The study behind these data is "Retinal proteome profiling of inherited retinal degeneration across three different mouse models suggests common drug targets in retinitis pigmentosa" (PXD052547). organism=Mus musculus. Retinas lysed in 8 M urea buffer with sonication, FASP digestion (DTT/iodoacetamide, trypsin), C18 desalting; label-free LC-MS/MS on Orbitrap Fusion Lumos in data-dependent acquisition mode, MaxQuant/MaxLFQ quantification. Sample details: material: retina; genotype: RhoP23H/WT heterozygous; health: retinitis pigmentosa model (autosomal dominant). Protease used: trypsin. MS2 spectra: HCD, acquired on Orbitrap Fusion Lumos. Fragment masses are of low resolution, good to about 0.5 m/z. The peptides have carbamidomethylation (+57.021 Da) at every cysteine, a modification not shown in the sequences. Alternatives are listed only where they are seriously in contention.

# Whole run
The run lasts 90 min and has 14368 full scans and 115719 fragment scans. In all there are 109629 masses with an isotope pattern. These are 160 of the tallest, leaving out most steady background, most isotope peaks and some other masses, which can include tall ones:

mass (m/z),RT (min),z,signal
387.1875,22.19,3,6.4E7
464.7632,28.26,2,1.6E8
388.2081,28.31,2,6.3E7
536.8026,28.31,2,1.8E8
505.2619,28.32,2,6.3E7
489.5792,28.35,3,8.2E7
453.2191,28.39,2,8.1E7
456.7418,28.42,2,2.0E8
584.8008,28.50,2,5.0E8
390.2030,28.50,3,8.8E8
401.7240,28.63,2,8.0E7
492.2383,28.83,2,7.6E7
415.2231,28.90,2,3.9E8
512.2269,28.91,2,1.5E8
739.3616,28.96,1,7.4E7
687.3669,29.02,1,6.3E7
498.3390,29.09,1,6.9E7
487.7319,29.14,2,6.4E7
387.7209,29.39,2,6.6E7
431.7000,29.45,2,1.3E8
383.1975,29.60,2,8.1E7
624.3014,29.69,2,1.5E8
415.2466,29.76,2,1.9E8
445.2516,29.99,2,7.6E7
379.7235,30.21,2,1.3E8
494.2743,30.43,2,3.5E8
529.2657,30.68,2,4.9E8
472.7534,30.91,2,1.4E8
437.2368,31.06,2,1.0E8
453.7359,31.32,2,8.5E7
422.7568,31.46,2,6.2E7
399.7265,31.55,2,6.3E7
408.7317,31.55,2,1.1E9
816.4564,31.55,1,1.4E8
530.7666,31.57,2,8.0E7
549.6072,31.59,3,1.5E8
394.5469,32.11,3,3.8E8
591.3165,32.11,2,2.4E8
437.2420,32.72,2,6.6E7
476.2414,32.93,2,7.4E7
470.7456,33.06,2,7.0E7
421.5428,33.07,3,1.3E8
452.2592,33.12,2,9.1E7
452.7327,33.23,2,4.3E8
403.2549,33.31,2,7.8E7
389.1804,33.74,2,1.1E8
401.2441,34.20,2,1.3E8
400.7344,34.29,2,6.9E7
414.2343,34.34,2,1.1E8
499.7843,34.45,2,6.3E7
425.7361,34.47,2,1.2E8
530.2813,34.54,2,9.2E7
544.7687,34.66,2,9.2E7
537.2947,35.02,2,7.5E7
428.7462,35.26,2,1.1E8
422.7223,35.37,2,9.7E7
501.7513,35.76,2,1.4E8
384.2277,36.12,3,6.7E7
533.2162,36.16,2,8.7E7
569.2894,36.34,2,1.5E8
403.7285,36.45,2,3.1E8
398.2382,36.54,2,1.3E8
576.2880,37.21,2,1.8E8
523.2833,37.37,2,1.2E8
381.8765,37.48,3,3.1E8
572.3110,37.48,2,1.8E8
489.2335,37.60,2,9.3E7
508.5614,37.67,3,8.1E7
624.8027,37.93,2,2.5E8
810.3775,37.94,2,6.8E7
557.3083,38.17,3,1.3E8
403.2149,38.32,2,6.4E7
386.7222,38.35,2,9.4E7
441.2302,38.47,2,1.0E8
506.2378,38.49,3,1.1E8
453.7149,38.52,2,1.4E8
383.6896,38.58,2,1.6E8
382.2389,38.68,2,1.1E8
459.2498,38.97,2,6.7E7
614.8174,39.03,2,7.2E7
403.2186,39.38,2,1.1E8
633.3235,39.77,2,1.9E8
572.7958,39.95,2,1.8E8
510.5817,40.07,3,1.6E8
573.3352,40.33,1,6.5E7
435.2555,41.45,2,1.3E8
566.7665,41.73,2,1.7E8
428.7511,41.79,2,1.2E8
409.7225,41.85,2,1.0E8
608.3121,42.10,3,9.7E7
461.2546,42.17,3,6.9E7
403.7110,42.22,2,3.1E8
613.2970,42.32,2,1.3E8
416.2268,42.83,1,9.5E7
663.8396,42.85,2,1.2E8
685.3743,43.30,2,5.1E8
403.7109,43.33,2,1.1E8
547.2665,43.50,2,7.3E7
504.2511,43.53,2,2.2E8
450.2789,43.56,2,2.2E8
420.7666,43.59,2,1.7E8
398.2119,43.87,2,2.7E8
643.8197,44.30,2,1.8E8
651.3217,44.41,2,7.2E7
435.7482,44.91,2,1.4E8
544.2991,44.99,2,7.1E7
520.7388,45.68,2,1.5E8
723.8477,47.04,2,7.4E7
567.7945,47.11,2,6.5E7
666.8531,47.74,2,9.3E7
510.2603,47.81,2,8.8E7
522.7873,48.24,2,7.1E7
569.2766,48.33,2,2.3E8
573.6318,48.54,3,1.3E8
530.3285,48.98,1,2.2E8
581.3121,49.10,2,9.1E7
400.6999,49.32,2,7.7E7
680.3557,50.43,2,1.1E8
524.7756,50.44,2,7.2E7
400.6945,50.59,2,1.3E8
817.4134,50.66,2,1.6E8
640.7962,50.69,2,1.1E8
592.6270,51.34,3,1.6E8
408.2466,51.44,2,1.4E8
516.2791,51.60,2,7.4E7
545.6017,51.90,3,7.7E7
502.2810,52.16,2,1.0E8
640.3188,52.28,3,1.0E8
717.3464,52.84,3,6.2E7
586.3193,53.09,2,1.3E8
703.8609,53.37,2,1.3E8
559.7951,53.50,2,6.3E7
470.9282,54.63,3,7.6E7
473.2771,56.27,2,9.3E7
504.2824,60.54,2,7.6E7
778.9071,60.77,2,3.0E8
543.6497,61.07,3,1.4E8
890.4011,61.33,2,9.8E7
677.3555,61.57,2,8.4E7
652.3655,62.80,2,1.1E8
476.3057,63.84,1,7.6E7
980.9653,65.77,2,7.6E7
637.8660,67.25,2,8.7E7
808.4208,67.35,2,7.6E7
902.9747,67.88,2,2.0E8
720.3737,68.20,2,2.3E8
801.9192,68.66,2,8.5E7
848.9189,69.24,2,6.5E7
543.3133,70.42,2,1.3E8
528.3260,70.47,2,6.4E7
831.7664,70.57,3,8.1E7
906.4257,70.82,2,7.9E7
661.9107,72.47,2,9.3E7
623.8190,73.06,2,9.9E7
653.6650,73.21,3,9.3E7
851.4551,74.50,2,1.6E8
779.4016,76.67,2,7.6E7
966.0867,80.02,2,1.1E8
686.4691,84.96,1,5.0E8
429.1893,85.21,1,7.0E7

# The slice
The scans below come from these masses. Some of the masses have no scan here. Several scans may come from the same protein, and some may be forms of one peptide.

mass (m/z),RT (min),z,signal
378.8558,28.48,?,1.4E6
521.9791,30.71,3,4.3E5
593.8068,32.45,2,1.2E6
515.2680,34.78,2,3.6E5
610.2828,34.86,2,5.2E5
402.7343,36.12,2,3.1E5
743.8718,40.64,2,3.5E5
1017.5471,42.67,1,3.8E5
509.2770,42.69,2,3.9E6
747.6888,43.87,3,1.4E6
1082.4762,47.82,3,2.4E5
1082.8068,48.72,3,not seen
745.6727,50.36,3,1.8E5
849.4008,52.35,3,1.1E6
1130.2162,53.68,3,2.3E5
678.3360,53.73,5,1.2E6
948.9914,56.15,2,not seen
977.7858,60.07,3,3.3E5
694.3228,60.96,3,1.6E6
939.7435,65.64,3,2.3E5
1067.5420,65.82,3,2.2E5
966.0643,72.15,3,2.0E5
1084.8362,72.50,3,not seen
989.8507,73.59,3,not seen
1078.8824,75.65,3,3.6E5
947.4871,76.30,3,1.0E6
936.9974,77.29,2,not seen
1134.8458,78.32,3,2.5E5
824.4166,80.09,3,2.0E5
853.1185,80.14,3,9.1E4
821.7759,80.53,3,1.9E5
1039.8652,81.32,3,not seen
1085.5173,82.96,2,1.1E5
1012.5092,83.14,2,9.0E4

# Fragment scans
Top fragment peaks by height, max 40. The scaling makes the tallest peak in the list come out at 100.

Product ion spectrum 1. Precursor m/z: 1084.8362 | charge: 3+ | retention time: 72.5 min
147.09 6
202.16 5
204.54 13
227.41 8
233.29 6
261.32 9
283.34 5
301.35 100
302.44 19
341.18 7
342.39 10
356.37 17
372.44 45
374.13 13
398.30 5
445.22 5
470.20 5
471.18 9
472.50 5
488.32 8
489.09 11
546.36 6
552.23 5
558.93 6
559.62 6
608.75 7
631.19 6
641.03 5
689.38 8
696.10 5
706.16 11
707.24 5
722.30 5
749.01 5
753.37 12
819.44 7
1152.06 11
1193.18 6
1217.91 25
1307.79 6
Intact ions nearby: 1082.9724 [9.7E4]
Top hit: NSSAQAFLGPENPEEPYLDGINYNCVAPGK with an M+1 precursor
Certainty: 0.55
Lower-ranked matches: NSSAQAFLGPENPEEPYLDGIN(deam)YNCVAPGK - 0.10; NSSAQAFLGPEN(deam)PEEPYLDGINYNCVAPGK - 0.10; NSSAQAFLGPENPEEPYLDGINYN(deam)CVAPGK - 0.10
Protein: Structural maintenance of chromosomes protein 1A (Smc1a, Q9CU62)
Peak identities (top candidate):
147.09 y1
202.16 b2
261.32 a3
283.34 y3-18
301.35 y3
342.39 b4-18
372.44 y4
470.20 b5-18
471.18 y5 or b5-17
488.32 b5
689.38 b7-17
706.16 b7
707.24 b7+i
819.44 b8
1307.79 y12

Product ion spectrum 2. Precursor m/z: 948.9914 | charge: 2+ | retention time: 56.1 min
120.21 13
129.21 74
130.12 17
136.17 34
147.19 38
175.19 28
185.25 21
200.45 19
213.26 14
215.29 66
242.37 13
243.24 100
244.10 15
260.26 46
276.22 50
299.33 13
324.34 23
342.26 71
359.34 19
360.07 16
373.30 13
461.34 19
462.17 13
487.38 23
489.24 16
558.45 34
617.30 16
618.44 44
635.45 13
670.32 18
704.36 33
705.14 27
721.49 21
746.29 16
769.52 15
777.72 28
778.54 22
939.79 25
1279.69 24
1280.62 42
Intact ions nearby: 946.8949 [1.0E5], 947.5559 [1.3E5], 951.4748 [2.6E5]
Top hit: ELVFKEDGQEYAQVIK with an M+1 precursor
Certainty: 0.90
Protein: Eukaryotic translation initiation factor 1A, X-chromosomal (Eif1ax, Q8BMJ3) (or a close relative)
Peak identities:
120.21 immonium F
129.21 y1-18
136.17 immonium Y
147.19 y1
215.29 a2
243.24 b2
260.26 y2
324.34 b3-18
342.26 b3
359.34 y3
461.34 a4
487.38 y4
489.24 b4
558.45 y5
617.30 b5
704.36 y12^2
721.49 y6
939.79 precursor-18^2
1279.69 y11

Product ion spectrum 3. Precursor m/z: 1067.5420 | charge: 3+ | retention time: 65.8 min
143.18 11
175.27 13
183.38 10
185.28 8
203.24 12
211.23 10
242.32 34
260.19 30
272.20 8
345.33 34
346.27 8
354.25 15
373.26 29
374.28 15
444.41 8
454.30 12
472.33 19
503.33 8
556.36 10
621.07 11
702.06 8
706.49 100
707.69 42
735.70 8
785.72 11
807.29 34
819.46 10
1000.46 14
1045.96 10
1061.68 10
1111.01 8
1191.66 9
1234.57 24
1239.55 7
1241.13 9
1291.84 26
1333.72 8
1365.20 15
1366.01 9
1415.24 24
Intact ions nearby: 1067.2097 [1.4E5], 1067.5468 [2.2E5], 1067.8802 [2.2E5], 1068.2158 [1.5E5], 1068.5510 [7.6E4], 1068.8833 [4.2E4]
Top hit: TTGIVM(ox)DSGDGVTHTVPIYEGYALPHAILR with an M+1 precursor
Certainty: 0.30
Protein: Actin, cytoplasmic 2 (Actg1, P63260) (or a close relative), if the peptide is right
Peak identities:
175.27 y1 or a2
185.28 b2-18
203.24 b2
260.19 b3
373.26 b4
444.41 a5
454.30 b5-18 or y4-18
472.33 y4 or b5
702.06 y12^2
706.49 y6
707.69 y6+i
807.29 y14^2
819.46 y7
1045.96 b20^2

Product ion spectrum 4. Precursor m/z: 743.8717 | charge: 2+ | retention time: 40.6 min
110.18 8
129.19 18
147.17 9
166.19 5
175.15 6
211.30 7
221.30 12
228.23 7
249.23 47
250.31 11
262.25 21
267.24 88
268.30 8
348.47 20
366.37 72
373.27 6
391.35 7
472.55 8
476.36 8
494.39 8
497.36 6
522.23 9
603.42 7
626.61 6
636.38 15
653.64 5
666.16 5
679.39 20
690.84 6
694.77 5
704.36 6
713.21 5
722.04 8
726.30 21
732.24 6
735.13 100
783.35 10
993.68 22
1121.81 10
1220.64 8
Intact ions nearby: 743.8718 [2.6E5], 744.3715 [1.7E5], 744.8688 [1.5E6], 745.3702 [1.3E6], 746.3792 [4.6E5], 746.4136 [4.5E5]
Top hit: EHVKPLFNMEDK
Certainty: 0.99
Protein: Bleomycin hydrolase (Blmh, Q8R016)
Peak identities:
110.18 immonium H
129.19 y1-18
147.17 y1
249.23 b2-18
262.25 y2
267.24 b2
348.47 b3-18
366.37 b3
373.27 y3-18
391.35 y3
476.36 b4-18
494.39 b4
497.36 y8^2
522.23 y4
636.38 y5
679.39 y11^2
704.36 b6
735.13 precursor-18^2
783.35 y6
993.68 y8
1121.81 y9
1220.64 y10

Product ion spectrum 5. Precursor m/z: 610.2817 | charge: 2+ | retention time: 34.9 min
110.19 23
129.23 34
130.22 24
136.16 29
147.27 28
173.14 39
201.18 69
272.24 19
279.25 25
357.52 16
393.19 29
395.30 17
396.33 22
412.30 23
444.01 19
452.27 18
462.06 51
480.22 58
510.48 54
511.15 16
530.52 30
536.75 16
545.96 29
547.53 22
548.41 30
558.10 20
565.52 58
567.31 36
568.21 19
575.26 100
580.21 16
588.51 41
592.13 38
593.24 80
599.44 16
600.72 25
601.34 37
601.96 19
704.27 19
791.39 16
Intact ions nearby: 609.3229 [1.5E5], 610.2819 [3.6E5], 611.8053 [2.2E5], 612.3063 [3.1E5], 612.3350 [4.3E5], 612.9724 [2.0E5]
Top hit: AEIDSHSFGEK
Certainty: 0.99
Protein: BCL2/adenovirus E1B 19 kDa protein-interacting protein 3 (Bnip3, O55003)
Peak identities:
110.19 immonium H
129.23 y1-18
147.27 y1
173.14 a2
201.18 b2
396.33 y7^2
480.22 y4
510.48 y9^2
567.31 y5
575.26 y10^2
601.34 precursor-18^2
704.27 y6
791.39 y7

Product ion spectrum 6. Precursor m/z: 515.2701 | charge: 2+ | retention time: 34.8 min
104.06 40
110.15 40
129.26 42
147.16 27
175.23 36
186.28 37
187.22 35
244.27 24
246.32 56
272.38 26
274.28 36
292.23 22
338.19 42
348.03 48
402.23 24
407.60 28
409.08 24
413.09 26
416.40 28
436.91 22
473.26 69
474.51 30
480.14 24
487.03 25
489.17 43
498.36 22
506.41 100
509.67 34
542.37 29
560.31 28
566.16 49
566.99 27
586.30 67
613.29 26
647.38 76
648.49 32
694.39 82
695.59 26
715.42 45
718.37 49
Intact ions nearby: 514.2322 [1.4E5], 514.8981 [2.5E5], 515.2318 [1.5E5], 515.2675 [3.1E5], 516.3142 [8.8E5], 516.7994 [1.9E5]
Top hit: ANEEIAQVR
Certainty: 0.99
Protein: Transforming acidic coiled-coil-containing protein 1 (Tacc1, Q6Y685)
Peak identities:
175.23 y1
186.28 b2
274.28 y2
402.23 y3
473.26 y4
480.14 y8^2
506.41 precursor-18^2
586.30 y5
715.42 y6

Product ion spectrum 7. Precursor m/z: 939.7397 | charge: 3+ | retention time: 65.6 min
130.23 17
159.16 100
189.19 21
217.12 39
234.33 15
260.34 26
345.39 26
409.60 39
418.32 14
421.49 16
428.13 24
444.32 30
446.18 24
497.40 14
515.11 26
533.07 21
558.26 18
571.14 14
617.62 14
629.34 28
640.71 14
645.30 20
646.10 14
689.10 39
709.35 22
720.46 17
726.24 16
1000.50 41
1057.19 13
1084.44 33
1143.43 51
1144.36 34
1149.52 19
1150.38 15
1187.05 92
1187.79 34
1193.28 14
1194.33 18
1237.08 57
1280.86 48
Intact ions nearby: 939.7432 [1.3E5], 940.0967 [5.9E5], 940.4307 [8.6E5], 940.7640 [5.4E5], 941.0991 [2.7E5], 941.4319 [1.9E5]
Top hit: SEQSSMSIEFGQ(deam)ESPEHSLAMDFSR
Certainty: 0.50
Lower-ranked matches: SEQSSMSIEFGQESPEHSLAMDFSR with an M+1 precursor - 0.25
Protein: Microtubule-associated protein 1B (Map1b, P14873), if the peptide is right
Peak identities (top candidate):
189.19 a2
217.12 b2
260.34 b5^2
345.39 b3
409.60 y3
689.10 y12^2
709.35 y6-17 or a7
720.46 b7-17
1084.44 y19^2
1237.08 y22^2

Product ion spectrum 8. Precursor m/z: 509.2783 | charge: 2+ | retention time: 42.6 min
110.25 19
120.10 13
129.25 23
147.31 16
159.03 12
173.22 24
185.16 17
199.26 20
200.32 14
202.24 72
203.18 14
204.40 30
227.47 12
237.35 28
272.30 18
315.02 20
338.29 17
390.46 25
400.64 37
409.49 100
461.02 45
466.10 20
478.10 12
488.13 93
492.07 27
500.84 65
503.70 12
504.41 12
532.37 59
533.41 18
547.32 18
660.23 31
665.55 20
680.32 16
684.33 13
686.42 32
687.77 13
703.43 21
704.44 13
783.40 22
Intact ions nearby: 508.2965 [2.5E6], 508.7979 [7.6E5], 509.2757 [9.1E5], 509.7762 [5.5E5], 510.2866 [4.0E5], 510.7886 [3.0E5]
Top hit: SNIK(carb)AAWGK
Certainty: 0.90
Protein: Alpha globin 1 (Hba-a1, Q91VB8)
Peak identities:
129.25 y1-18
147.31 y1
159.03 immonium W
185.16 b2-17
202.24 b2
204.40 y2
315.02 b3 or b6^2
390.46 y3
461.02 y4
466.10 y8^2
532.37 y5
533.41 y5+i
703.43 y6
704.44 y6+i

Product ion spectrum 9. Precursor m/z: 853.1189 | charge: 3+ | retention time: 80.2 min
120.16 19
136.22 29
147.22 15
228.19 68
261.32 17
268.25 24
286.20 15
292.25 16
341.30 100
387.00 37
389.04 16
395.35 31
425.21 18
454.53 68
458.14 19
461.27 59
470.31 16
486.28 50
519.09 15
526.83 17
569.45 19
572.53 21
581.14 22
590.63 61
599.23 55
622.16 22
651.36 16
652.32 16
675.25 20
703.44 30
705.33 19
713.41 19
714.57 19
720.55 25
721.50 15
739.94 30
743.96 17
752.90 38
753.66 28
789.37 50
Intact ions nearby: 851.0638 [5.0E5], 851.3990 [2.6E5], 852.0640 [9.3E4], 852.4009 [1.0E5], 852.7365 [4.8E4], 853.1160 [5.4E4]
Top hit: VQILPECVLPSTMSAVQLESLNK with an M+1 precursor
Certainty: 0.90
Protein: Protein cereblon (Crbn, Q8C7D2)
Peak identities:
147.22 y1
228.19 b2
261.32 y2
341.30 b3
461.27 y4
703.44 y6
743.96 y14-18^2
752.90 y14^2

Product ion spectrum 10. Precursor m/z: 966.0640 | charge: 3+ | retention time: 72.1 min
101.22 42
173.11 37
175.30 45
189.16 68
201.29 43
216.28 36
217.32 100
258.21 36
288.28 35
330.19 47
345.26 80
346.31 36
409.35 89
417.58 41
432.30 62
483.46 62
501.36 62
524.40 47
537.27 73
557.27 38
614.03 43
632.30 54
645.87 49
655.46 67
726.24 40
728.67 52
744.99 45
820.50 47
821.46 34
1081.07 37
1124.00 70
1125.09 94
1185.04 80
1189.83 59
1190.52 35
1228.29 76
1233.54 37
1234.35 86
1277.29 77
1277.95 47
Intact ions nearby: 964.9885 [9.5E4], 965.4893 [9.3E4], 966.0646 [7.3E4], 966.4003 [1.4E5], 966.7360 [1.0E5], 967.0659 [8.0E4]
Top hit: no reliable match

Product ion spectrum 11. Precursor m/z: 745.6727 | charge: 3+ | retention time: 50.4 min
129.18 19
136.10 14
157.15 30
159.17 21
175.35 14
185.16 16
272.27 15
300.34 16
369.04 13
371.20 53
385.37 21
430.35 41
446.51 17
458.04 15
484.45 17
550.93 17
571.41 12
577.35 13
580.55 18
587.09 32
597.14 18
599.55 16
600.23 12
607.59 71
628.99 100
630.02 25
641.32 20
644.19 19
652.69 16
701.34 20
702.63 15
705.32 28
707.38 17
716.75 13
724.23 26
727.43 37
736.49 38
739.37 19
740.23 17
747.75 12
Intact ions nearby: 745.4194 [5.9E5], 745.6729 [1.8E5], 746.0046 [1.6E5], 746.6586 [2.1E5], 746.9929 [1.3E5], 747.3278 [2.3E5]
Top hit: ERADSAACCDYSLHVDIPR
Certainty: 0.90
Protein: Dihydropyrimidinase-related protein 4 (Dpysl4, O35098)
Peak identities:
136.10 immonium Y
157.15 y1-18
175.35 y1
272.27 y2
300.34 y5^2
369.04 y6^2
385.37 y3
599.55 y5 or y10-17^2
607.59 y10^2
641.32 b11-18^2
701.34 b7
736.49 y6

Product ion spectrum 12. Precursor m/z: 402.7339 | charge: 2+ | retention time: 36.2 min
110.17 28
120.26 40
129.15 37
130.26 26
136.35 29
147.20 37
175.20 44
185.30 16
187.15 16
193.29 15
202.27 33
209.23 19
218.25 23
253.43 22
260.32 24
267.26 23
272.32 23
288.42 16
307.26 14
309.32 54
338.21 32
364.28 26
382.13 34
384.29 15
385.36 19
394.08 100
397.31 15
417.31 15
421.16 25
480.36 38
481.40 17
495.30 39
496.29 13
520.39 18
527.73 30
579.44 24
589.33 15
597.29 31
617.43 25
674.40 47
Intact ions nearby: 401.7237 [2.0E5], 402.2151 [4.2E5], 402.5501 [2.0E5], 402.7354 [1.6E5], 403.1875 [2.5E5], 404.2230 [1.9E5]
Top hit: QPVGYLK
Certainty: 0.99
Protein: General transcription factor IIF subunit 2 (Gtf2f2, Q8R0A0)
Peak identities:
129.15 y1-18
147.20 y1
209.23 b2-17
260.32 y2
307.26 b3-18
364.28 b4-18
382.13 b4
394.08 precursor-18^2
480.36 y4
579.44 y5

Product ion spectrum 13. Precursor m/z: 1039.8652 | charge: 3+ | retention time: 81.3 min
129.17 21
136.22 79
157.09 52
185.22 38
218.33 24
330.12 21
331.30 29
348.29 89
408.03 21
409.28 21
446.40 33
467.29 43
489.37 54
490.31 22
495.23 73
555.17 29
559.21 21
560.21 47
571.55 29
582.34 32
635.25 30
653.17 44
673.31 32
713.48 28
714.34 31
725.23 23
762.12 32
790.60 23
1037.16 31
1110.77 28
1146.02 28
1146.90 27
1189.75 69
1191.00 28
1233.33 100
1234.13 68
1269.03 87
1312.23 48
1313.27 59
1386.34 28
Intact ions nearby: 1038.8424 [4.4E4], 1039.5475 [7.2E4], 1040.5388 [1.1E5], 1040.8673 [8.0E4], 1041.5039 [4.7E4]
Top hit: SPYFSASSAFSPTILSSDKETIEIIDLAK
Certainty: 0.90
Protein: Kinesin-like protein KIF21A (Kif21a, Q9QXL2)
Peak identities:
129.17 y1-18
136.22 immonium Y
157.09 a2
185.22 b2
218.33 y2
330.12 b3-18
331.30 y3
348.29 b3
446.40 y4
495.23 b4
559.21 y15^3 or y5
582.34 b5
653.17 b6
713.48 b14-18^2
1037.16 y19^2
1110.77 y20^2
1146.02 y21^2
1189.75 y22^2
1233.33 y23^2
1269.03 y24^2
1312.23 y25^2

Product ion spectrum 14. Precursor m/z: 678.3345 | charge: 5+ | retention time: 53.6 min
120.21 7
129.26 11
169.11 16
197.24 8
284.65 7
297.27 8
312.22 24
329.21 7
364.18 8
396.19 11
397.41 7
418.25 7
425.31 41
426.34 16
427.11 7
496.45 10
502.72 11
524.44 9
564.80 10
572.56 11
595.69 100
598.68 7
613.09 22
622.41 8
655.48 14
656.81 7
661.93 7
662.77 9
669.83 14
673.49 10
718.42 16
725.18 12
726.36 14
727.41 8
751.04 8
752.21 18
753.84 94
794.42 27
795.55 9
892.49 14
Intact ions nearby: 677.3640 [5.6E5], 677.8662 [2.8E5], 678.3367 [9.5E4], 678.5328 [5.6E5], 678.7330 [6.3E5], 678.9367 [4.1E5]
Top hit: SSHLPTEVTEKPQAVPVSFEFSEAKDENER
Certainty: 0.90
Protein: Microtubule-associated protein 1B (Map1b, P14873)
Peak identities:
120.21 immonium F
312.22 b3
418.25 y3
425.31 b4
595.69 y15^3
613.09 y10^2
751.04 y12^2
753.84 b14^2

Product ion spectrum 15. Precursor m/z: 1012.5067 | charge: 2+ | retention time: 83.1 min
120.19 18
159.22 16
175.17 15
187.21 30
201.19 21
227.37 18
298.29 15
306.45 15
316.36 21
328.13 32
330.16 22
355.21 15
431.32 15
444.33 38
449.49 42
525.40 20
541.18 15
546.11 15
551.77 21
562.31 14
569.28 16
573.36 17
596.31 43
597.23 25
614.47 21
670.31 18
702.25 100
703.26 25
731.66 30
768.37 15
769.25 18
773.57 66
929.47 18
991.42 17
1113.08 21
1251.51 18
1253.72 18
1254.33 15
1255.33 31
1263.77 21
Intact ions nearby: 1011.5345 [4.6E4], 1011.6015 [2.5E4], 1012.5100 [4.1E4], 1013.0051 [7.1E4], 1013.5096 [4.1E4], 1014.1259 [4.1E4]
Top hit: EEGLNAFYK(carb)GVAPLWMR
Certainty: 0.90
Protein: Solute carrier family 25 member 3 (Slc25a3, Q8VEM8)
Peak identities:
120.19 immonium F
159.22 immonium W
175.17 y1
298.29 b3-18
306.45 y2
316.36 b3
525.40 b5-18
596.31 b6-18
614.47 b6
702.25 y5
703.26 y5+i
773.57 y6
929.47 y8
1251.51 b11
1263.77 y10

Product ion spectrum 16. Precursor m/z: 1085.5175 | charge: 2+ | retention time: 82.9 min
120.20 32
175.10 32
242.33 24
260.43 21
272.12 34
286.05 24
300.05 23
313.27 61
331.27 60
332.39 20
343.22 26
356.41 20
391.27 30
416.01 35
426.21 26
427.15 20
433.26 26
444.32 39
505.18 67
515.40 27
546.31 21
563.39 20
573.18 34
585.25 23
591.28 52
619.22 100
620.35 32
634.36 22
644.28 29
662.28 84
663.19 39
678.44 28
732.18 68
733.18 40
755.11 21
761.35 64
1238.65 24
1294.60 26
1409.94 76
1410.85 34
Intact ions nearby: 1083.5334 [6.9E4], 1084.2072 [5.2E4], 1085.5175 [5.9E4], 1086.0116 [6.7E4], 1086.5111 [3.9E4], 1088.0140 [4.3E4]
Top hit: GDSALFAVN(deam)GFNMLINGGSER
Certainty: 0.70
Lower-ranked matches: GDSALFAVNGFNMLIN(deam)GGSER - 0.15; GDSALFAVNGFN(deam)MLINGGSER - 0.10
Protein: Microtubule-associated protein 1B (Map1b, P14873)
Peak identities (top candidate):
120.20 immonium F
175.10 y1
286.05 y2-18
331.27 b4
391.27 y3
426.21 b5-18
444.32 b5
505.18 y5
563.39 a6
573.18 b6-18
591.28 b6
619.22 y6
620.35 y6+i
634.36 a7
644.28 b7-18
662.28 b7
663.19 b7+i
732.18 y7
733.18 y7+i
755.11 y14^2
761.35 b8
1294.60 y12

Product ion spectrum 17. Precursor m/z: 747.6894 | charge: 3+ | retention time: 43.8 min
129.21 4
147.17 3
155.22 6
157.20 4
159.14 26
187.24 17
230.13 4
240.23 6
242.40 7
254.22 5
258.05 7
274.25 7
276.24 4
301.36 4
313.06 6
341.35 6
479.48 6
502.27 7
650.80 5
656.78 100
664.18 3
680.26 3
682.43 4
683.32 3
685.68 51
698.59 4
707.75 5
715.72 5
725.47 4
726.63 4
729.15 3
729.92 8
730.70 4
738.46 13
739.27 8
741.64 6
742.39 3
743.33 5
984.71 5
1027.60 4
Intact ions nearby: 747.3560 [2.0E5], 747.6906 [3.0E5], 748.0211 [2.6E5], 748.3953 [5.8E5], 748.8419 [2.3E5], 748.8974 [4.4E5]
Top hit: SVSPGVTQAVVEEHCASPEEK with an M+1 precursor
Certainty: 0.70
Protein: Microtubule-associated protein 1B (Map1b, P14873), if the peptide is right
Peak identities:
129.21 y1-18
147.17 y1
159.14 a2
187.24 b2
274.25 b3
276.24 y2
479.48 y8^2
502.27 y4
656.78 y18^3
685.68 y19^3
738.46 b8-18
739.27 b8-18+i
1027.60 y19^2

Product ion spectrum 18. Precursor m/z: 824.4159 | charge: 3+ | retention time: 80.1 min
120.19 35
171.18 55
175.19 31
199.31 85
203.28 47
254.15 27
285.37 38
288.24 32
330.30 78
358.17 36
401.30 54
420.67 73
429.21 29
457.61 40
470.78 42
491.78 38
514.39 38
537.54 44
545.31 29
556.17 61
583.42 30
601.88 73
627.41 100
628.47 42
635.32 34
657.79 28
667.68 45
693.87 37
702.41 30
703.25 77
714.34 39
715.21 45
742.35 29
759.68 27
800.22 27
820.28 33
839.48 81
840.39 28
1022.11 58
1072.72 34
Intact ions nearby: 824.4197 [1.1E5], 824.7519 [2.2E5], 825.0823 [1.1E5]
Top hit: ARGEAAEDLCEMALDPDLLLLR
Certainty: 0.99
Protein: Cell cycle and apoptosis regulator protein 2 (Ccar2, Q8VDP4)
Peak identities:
175.19 y1
288.24 y2
401.30 y3
514.39 y4
556.17 b6
601.88 b11^2
627.41 y5
628.47 y5+i
635.32 y11^2
667.68 b12^2
703.25 b13^2
742.35 y6
759.68 b14^2
800.22 b8
839.48 y7
840.39 y7+i

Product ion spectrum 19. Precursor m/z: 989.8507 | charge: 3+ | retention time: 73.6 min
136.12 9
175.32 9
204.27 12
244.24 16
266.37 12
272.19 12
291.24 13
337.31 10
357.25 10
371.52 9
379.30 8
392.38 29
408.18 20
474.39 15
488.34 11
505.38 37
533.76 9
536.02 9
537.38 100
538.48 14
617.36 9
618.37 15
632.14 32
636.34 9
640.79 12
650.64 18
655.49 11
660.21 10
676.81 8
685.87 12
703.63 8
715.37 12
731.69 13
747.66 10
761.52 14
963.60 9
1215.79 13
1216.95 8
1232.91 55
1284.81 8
Top hit: LTGHLGPVMCLTVDQISNGQDLIITGSK
Certainty: 0.90
Protein: Kinesin-like protein KIF21A (Kif21a, Q9QXL2)
Peak identities:
244.24 a3
272.19 b3
291.24 y3
379.30 b8-18^2
392.38 y4
505.38 y5
533.76 b10^2
618.37 y6
632.14 b12-18^2
640.79 b12^2
731.69 y7
1215.79 y12-17
1216.95 y12-17+i
1232.91 y12

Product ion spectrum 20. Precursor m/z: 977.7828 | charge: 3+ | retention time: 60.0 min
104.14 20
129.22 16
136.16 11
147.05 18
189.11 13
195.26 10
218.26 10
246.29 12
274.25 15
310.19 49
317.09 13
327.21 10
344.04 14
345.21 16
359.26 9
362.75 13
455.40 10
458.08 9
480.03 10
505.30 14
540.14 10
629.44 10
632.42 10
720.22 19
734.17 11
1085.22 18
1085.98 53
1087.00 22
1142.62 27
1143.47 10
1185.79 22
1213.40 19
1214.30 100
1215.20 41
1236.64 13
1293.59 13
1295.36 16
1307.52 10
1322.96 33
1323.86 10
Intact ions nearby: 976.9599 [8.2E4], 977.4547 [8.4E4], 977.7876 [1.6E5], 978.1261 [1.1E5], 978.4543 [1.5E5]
Top hit: VGMGCGSICITQEVMACGRPQGTAVYK with an M+1 precursor
Certainty: 0.60
Lower-ranked matches: VGMGCGSICITQ(deam)EVMACGRPQGTAVYK - 0.25
Protein: Inosine-5'-monophosphate dehydrogenase 1 (Impdh1, P50096)
Peak identities (top candidate):
104.14 immonium M
136.16 immonium Y
147.05 y1
310.19 y2
327.21 b4-18
345.21 b4
505.30 b5
720.22 y13^2
1085.22 y19^2
1213.40 y22^2
1236.64 y11
1293.59 y23^2
1307.52 y12

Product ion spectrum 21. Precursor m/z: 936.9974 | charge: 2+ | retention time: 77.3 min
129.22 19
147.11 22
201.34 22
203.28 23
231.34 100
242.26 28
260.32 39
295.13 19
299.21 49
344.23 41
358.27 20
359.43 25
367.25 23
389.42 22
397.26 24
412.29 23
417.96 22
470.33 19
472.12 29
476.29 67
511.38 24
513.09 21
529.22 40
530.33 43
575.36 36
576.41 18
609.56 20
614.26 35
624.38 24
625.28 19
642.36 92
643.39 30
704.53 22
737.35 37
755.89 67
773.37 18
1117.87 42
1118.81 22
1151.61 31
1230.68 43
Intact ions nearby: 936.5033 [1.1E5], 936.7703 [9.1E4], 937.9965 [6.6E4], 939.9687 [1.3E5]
Top hit: TELQGLIGQLDEVSLEK with an M+1 precursor
Certainty: 0.90
Protein: BAG family molecular chaperone regulator 5 (Bag5, Q8CI32)
Peak identities:
129.22 y1-18
147.11 y1
344.23 b3
389.42 y3
472.12 b4
476.29 y4
511.38 b5-18
529.22 b5
575.36 y5
576.41 y5+i
624.38 b6-18
642.36 b6
643.39 b6+i
704.53 y6
737.35 b7-18
1151.61 b11-17
1230.68 y11

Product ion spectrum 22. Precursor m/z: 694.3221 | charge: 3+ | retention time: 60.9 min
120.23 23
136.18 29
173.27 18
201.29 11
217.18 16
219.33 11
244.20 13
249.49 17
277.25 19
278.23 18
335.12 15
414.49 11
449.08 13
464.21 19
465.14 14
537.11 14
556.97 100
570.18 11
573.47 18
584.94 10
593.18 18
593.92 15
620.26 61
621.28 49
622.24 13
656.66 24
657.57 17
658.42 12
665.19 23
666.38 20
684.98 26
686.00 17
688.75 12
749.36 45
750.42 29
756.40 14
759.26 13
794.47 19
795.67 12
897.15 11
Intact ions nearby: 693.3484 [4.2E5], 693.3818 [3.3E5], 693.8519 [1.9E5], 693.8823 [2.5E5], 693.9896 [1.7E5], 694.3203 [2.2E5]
Top hit: SHNLNVEYNIFEGVECR with an M+1 precursor
Certainty: 0.65
Lower-ranked matches: SHNLNVEYN(deam)IFEGVECR - 0.10; SHNLN(deam)VEYNIFEGVECR - 0.05
Protein: Dihydropyrimidinase-related protein 4 (Dpysl4, O35098)
Peak identities (top candidate):
120.23 immonium F
136.18 immonium Y
335.12 y2
464.21 y3
620.26 y5
665.19 b6 or y16^3
749.36 y6
759.26 b13^2
794.47 b7
795.67 b7+i

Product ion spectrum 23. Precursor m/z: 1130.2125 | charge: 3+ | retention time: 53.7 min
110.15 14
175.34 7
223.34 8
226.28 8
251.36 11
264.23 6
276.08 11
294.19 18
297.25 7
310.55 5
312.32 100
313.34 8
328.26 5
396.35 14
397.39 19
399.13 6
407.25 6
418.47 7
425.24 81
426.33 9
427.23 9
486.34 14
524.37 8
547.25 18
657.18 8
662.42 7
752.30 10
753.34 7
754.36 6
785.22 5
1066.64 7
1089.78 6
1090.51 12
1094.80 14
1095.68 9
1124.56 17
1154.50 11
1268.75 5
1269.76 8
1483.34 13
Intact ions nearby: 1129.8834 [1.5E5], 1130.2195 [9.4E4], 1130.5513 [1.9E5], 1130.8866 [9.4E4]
Top hit: SSHLPTEVTEKPQ(deam)AVPVSFEFSEAKDENER
Certainty: 0.40
Lower-ranked matches: SSHLPTEVTEKPQAVPVSFEFSEAKDENER with an M+1 precursor - 0.20
Protein: Microtubule-associated protein 1B (Map1b, P14873), if the peptide is right
Peak identities (top candidate):
110.15 immonium H
294.19 b3-18
312.32 b6^2 or b3
407.25 b4-18
425.24 b4
547.25 y4
662.42 y5
752.30 b7
1090.51 y19^2
1124.56 precursor-18^3
1154.50 y20^2
1269.76 y22^2

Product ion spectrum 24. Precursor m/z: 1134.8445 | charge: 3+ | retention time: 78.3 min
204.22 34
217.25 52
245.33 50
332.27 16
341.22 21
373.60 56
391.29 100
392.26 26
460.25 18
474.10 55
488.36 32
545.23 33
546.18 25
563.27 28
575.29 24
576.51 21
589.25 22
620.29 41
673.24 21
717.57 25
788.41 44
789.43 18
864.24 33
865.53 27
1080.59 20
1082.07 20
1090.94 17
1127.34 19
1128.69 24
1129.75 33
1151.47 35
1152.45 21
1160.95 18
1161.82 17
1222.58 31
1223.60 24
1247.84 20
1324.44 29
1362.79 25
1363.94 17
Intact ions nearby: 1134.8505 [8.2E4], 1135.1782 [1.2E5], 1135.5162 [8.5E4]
Top hit: GADPFKGDPFQSDPFSEQQTAATDPFGGDPFK with an M+1 precursor
Certainty: 0.65
Lower-ranked matches: GADPFKGDPFQSDPFSEQ(deam)QTAATDPFGGDPFK - 0.10; GADPFKGDPFQSDPFSEQQ(deam)TAATDPFGGDPFK - 0.10
Protein: Epidermal growth factor receptor substrate 15-like 1 (Eps15l1, Q60902)
Peak identities (top candidate):
341.22 b4
391.29 y3
392.26 y3+i
460.25 a5
488.36 b5
545.23 y5-18
563.27 y5
620.29 y6
673.24 b7
788.41 b8
789.43 b8+i
864.24 y8
1080.59 y10
1090.94 b20^2
1128.69 precursor-18^3
1151.47 y11
1152.45 y11+i
1222.58 y12
1223.60 y12+i

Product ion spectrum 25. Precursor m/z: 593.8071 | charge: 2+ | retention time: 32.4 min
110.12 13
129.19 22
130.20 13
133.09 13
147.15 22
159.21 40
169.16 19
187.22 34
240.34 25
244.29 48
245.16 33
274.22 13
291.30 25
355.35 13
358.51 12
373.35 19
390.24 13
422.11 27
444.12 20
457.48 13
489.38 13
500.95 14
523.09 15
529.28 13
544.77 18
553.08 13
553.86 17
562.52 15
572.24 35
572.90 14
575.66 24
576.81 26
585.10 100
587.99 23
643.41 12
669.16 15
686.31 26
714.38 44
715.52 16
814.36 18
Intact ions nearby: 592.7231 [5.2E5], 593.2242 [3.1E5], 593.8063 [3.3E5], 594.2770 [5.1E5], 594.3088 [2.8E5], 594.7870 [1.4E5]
Top hit: VSADGAAK(carb)AEPK
Certainty: 0.70
Protein: Non-histone chromosomal protein HMG-14 (Hmgn1, P18608), if the peptide is right
Peak identities:
129.19 y1-18
147.15 y1
159.21 a2
169.16 b2-18
187.22 b2
244.29 y2
373.35 y3 or b4
444.12 y4
572.24 b7
585.10 precursor-18^2
686.31 y6
814.36 y8 or b9

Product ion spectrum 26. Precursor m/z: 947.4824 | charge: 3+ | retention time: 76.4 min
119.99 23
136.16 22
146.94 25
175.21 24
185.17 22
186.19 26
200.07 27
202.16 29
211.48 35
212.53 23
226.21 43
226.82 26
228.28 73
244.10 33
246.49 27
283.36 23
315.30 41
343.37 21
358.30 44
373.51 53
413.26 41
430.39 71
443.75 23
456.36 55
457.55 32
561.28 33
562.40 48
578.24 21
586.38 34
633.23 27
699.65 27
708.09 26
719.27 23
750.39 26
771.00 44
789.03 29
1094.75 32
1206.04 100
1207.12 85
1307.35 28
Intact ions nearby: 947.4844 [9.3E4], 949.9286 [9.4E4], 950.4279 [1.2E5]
Top hit: LNSDPQFVLAQN(deam)VGTTHDLLDICLR
Certainty: 0.10
Lower-ranked matches: LNSDPQFVLAQNVGTTHDLLDICLR with an M+1 precursor - 0.10; LNSDPQFVLAQ(deam)NVGTTHDLLDICLR - 0.05; LNSDPQ(deam)FVLAQNVGTTHDLLDICLR - 0.05
Protein: Bleomycin hydrolase (Blmh, Q8R016), if the peptide is right
Peak identities (top candidate):
119.99 immonium F
175.21 y1
200.07 a2
228.28 b2
315.30 b3
413.26 b4-17
430.39 b4
561.28 y4
578.24 y9^2
586.38 y15^3
1206.04 y21^2
1307.35 y23^2

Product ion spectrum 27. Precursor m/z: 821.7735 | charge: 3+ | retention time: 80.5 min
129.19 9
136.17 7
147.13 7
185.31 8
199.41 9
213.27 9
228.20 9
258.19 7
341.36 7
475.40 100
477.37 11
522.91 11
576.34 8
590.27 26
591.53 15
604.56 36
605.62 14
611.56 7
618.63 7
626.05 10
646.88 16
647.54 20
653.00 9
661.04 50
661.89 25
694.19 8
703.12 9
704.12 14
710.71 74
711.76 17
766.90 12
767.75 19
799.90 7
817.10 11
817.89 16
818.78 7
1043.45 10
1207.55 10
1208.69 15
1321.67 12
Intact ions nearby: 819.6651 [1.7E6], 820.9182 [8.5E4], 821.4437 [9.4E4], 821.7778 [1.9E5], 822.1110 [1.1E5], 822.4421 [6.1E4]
Top hit: FALN(deam)HPELVEGLVLINIDPCAK
Certainty: 0.75
Lower-ranked matches: FALNHPELVEGLVLINIDPCAK with an M+1 precursor - 0.10
Protein: Protein NDRG3 (Ndrg3, Q9QYF9)
Peak identities (top candidate):
129.19 y1-18
147.13 y1
341.36 b6^2
475.40 y4
576.34 b10^2
590.27 y5
604.56 b11^2
661.04 b12^2
703.12 y6
710.71 b13^2
767.75 b14^2
1043.45 y9 or b19^2
1208.69 b11
1321.67 b12

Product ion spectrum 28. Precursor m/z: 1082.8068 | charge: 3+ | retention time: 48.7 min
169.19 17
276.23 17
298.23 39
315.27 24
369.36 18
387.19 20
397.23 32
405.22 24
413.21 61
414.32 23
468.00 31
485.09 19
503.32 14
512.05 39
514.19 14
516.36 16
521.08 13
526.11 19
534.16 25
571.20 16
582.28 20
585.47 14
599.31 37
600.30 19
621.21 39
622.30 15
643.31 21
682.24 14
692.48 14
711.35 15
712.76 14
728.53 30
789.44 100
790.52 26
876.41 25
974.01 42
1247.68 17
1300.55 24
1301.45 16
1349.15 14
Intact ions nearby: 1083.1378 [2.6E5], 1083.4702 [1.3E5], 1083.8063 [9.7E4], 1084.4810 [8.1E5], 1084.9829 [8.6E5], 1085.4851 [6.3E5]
Top hit: QADVADQQTTELPAEN(deam)GETENQSPASEEEK
Certainty: 0.70
Lower-ranked matches: QADVADQQTTELPAENGETEN(deam)QSPASEEEK - 0.10; QADVADQQTTELPAENGETENQ(deam)SPASEEEK - 0.05
Protein: Non-histone chromosomal protein HMG-14 (Hmgn1, P18608)
Peak identities (top candidate):
276.23 y2
315.27 b3
387.19 y3-18
397.23 b4-17
405.22 y3
485.09 b5
516.36 y4-18
534.16 y4
582.28 b6-18
621.21 y5
622.30 y5+i
692.48 y6
711.35 b7-17
728.53 b7
789.44 y7
790.52 y7+i
876.41 y8
974.01 y18^2
1247.68 y11
1300.55 b12
1301.45 b12+i

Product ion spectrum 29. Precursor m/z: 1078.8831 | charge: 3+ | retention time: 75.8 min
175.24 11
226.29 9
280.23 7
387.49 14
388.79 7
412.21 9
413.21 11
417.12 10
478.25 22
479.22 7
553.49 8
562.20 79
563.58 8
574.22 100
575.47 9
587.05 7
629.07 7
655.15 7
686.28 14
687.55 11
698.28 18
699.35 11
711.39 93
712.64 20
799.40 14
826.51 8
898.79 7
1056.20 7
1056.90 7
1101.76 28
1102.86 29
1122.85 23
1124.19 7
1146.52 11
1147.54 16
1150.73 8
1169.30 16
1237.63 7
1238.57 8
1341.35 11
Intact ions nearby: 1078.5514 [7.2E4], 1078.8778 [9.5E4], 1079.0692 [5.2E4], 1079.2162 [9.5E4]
Top hit: KEEEAVLVGGEWSPSLDGLDPQADPQVLVR with an M+1 precursor
Certainty: 0.90
Protein: Cell cycle and apoptosis regulator protein 2 (Ccar2, Q8VDP4)
Peak identities:
175.24 y1
387.49 y3 or b3
478.25 b9^2
562.20 y10^2
686.28 b6
711.39 y6
799.40 b7
826.51 y7
898.79 b8
1056.90 b20^2
1102.86 y20-18^2
1122.85 y10
1237.63 y11

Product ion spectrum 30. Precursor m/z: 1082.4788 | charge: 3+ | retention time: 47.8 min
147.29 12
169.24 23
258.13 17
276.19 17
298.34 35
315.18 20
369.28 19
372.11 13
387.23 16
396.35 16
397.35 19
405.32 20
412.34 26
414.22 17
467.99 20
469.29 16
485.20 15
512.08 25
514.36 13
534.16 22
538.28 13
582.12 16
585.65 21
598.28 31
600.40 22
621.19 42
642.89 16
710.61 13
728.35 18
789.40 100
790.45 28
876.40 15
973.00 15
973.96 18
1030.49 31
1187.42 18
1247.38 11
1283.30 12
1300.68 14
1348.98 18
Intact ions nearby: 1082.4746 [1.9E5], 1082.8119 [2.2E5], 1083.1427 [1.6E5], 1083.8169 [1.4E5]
Top hit: QADVADQQTTELPAENGETENQSPASEEEK
Certainty: 0.99
Protein: Non-histone chromosomal protein HMG-14 (Hmgn1, P18608)
Peak identities:
147.29 y1
258.13 y2-18
276.19 y2
315.18 b3
387.23 y3-18
396.35 b4-18
397.35 b4-17
405.32 y3
414.22 b4
485.20 b5
534.16 y4
600.40 b6
621.19 y5
728.35 b7
789.40 y7
790.45 y7+i
876.40 y8
1187.42 b11
1247.38 y11
1300.68 b12

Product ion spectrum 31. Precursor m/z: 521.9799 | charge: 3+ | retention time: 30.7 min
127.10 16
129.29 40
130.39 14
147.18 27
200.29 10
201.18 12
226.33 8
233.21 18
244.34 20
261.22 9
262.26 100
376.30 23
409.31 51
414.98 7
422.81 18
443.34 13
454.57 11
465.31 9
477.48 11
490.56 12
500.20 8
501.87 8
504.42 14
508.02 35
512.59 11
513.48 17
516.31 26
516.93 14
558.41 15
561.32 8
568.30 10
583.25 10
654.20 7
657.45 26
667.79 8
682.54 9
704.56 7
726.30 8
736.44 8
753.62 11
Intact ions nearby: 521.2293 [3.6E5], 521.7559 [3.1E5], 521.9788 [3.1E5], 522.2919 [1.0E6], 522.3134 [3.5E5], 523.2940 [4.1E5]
Top hit: LSAKPAPAK(carb)VDAKPK
Certainty: 0.80
Lower-ranked matches: LSAK(carb)PAPAKVDAKPK - 0.10
Protein: Non-histone chromosomal protein HMG-14 (Hmgn1, P18608)
Peak identities (top candidate):
129.29 y1-18
147.18 y1
201.18 b2
244.34 y2 or a3
414.98 y7^2
443.34 y4
454.57 b9^2
516.31 precursor-18^3
558.41 y5
561.32 b11^2
568.30 b6
583.25 y11^2
657.45 y6
682.54 y13^2
726.30 y14^2
736.44 b8

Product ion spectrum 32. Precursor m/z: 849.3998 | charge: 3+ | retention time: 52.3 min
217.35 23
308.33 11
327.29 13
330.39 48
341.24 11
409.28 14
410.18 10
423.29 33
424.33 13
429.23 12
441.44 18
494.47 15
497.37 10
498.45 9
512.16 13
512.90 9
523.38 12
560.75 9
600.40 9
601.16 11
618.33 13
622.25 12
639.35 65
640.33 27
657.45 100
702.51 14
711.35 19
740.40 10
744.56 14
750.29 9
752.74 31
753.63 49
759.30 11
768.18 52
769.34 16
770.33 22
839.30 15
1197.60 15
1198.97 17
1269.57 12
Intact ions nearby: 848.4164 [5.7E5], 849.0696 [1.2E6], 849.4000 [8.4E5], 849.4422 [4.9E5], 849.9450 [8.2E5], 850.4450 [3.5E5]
Top hit: ETAAAHQ(deam)ASSSPPIDAATAEPYGFR
Certainty: 0.30
Lower-ranked matches: ETAAAHQASSSPPIDAATAEPYGFR with an M+1 precursor - 0.10
Protein: Microtubule-associated protein 1B (Map1b, P14873), if the peptide is right
Peak identities (top candidate):
622.25 y5-17
639.35 y5
640.33 y5+i
750.29 y6-18
752.74 y14^2
759.30 b16-18^2
768.18 y6 or b16^2
839.30 y7
1197.60 y11

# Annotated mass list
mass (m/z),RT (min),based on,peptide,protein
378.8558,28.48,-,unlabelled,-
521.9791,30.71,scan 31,LSAKPAPAK(carb)VDAKPK (site uncertain),Hmgn1
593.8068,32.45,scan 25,VSADGAAK(carb)AEPK (uncertain),"Hmgn1, if the peptide is right"
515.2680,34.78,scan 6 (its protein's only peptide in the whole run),ANEEIAQVR,Tacc1 (rests on one peptide)
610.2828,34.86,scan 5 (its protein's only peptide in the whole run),AEIDSHSFGEK,Bnip3 (rests on one peptide)
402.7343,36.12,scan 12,QPVGYLK,Gtf2f2
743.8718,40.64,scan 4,EHVKPLFNMEDK,Blmh
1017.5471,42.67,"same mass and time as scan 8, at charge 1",SNIK(carb)AAWGK,Hba-a1
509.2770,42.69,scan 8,SNIK(carb)AAWGK,Hba-a1
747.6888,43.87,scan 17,SVSPGVTQAVVEEHCASPEEK with an M+1 precursor (uncertain),"Map1b, if the peptide is right"
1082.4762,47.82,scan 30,QADVADQQTTELPAENGETENQSPASEEEK,Hmgn1
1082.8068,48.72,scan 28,QADVADQQTTELPAEN(deam)GETENQSPASEEEK (site uncertain),Hmgn1
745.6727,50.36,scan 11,ERADSAACCDYSLHVDIPR,Dpysl4
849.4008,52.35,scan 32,ETAAAHQ(deam)ASSSPPIDAATAEPYGFR (only a guess),"Map1b, if the peptide is right"
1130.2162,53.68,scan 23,SSHLPTEVTEKPQ(deam)AVPVSFEFSEAKDENER (only a guess),"Map1b, if the peptide is right"
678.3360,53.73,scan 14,SSHLPTEVTEKPQAVPVSFEFSEAKDENER,Map1b
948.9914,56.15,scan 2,ELVFKEDGQEYAQVIK with an M+1 precursor,Eif1ax (or a close relative)
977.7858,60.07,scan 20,VGMGCGSICITQEVMACGRPQGTAVYK with an M+1 precursor (modification uncertain),Impdh1
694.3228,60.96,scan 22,SHNLNVEYNIFEGVECR with an M+1 precursor (modification uncertain),Dpysl4
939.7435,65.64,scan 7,SEQSSMSIEFGQ(deam)ESPEHSLAMDFSR (uncertain),"Map1b, if the peptide is right"
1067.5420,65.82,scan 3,TTGIVM(ox)DSGDGVTHTVPIYEGYALPHAILR with an M+1 precursor (only a guess),"Actg1 (or a close relative), if the peptide is right"
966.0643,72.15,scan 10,unlabelled,-
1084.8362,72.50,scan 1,NSSAQAFLGPENPEEPYLDGINYNCVAPGK with an M+1 precursor (modification uncertain),Smc1a
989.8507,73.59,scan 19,LTGHLGPVMCLTVDQISNGQDLIITGSK,Kif21a
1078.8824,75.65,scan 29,KEEEAVLVGGEWSPSLDGLDPQADPQVLVR with an M+1 precursor,Ccar2
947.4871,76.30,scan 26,LNSDPQFVLAQN(deam)VGTTHDLLDICLR (only a guess),"Blmh, if the peptide is right"
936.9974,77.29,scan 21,TELQGLIGQLDEVSLEK with an M+1 precursor,Bag5
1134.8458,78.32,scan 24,GADPFKGDPFQSDPFSEQQTAATDPFGGDPFK with an M+1 precursor (modification uncertain),Eps15l1
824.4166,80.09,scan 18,ARGEAAEDLCEMALDPDLLLLR,Ccar2
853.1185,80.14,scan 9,VQILPECVLPSTMSAVQLESLNK with an M+1 precursor,Crbn
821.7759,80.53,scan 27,FALN(deam)HPELVEGLVLINIDPCAK (uncertain),Ndrg3
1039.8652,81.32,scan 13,SPYFSASSAFSPTILSSDKETIEIIDLAK,Kif21a
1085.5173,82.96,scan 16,GDSALFAVN(deam)GFNMLINGGSER (site uncertain),Map1b
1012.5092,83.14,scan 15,EEGLNAFYK(carb)GVAPLWMR,Slc25a3

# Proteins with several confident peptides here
- Scans 11 and 22: 2 peptides of Dihydropyrimidinase-related protein 4 (Dpysl4, O35098). These scans cover residues 125-143 and 424-440 of its 572 residues.
- Scans 13 and 19: 2 peptides of Kinesin-like protein KIF21A (Kif21a, Q9QXL2). These scans cover residues 514-542 and 1486-1513 of its 1672 residues.
- Scans 14 and 16: 2 peptides of Microtubule-associated protein 1B (Map1b, P14873). These scans cover residues 270-290 and 1340-1369 of its 2464 residues. Scans 7, 17, 23 and 32 may belong here too.
- Scans 18 and 29: 2 peptides of Cell cycle and apoptosis regulator protein 2 (Ccar2, Q8VDP4). These scans cover residues 353-382 and 634-655 of its 922 residues.
- Scans 28, 30 and 31: 2 peptides of Non-histone chromosomal protein HMG-14 (Hmgn1, P18608). These scans cover residues 23-37 and 62-91 of its 96 residues. Scan 25 may belong here too.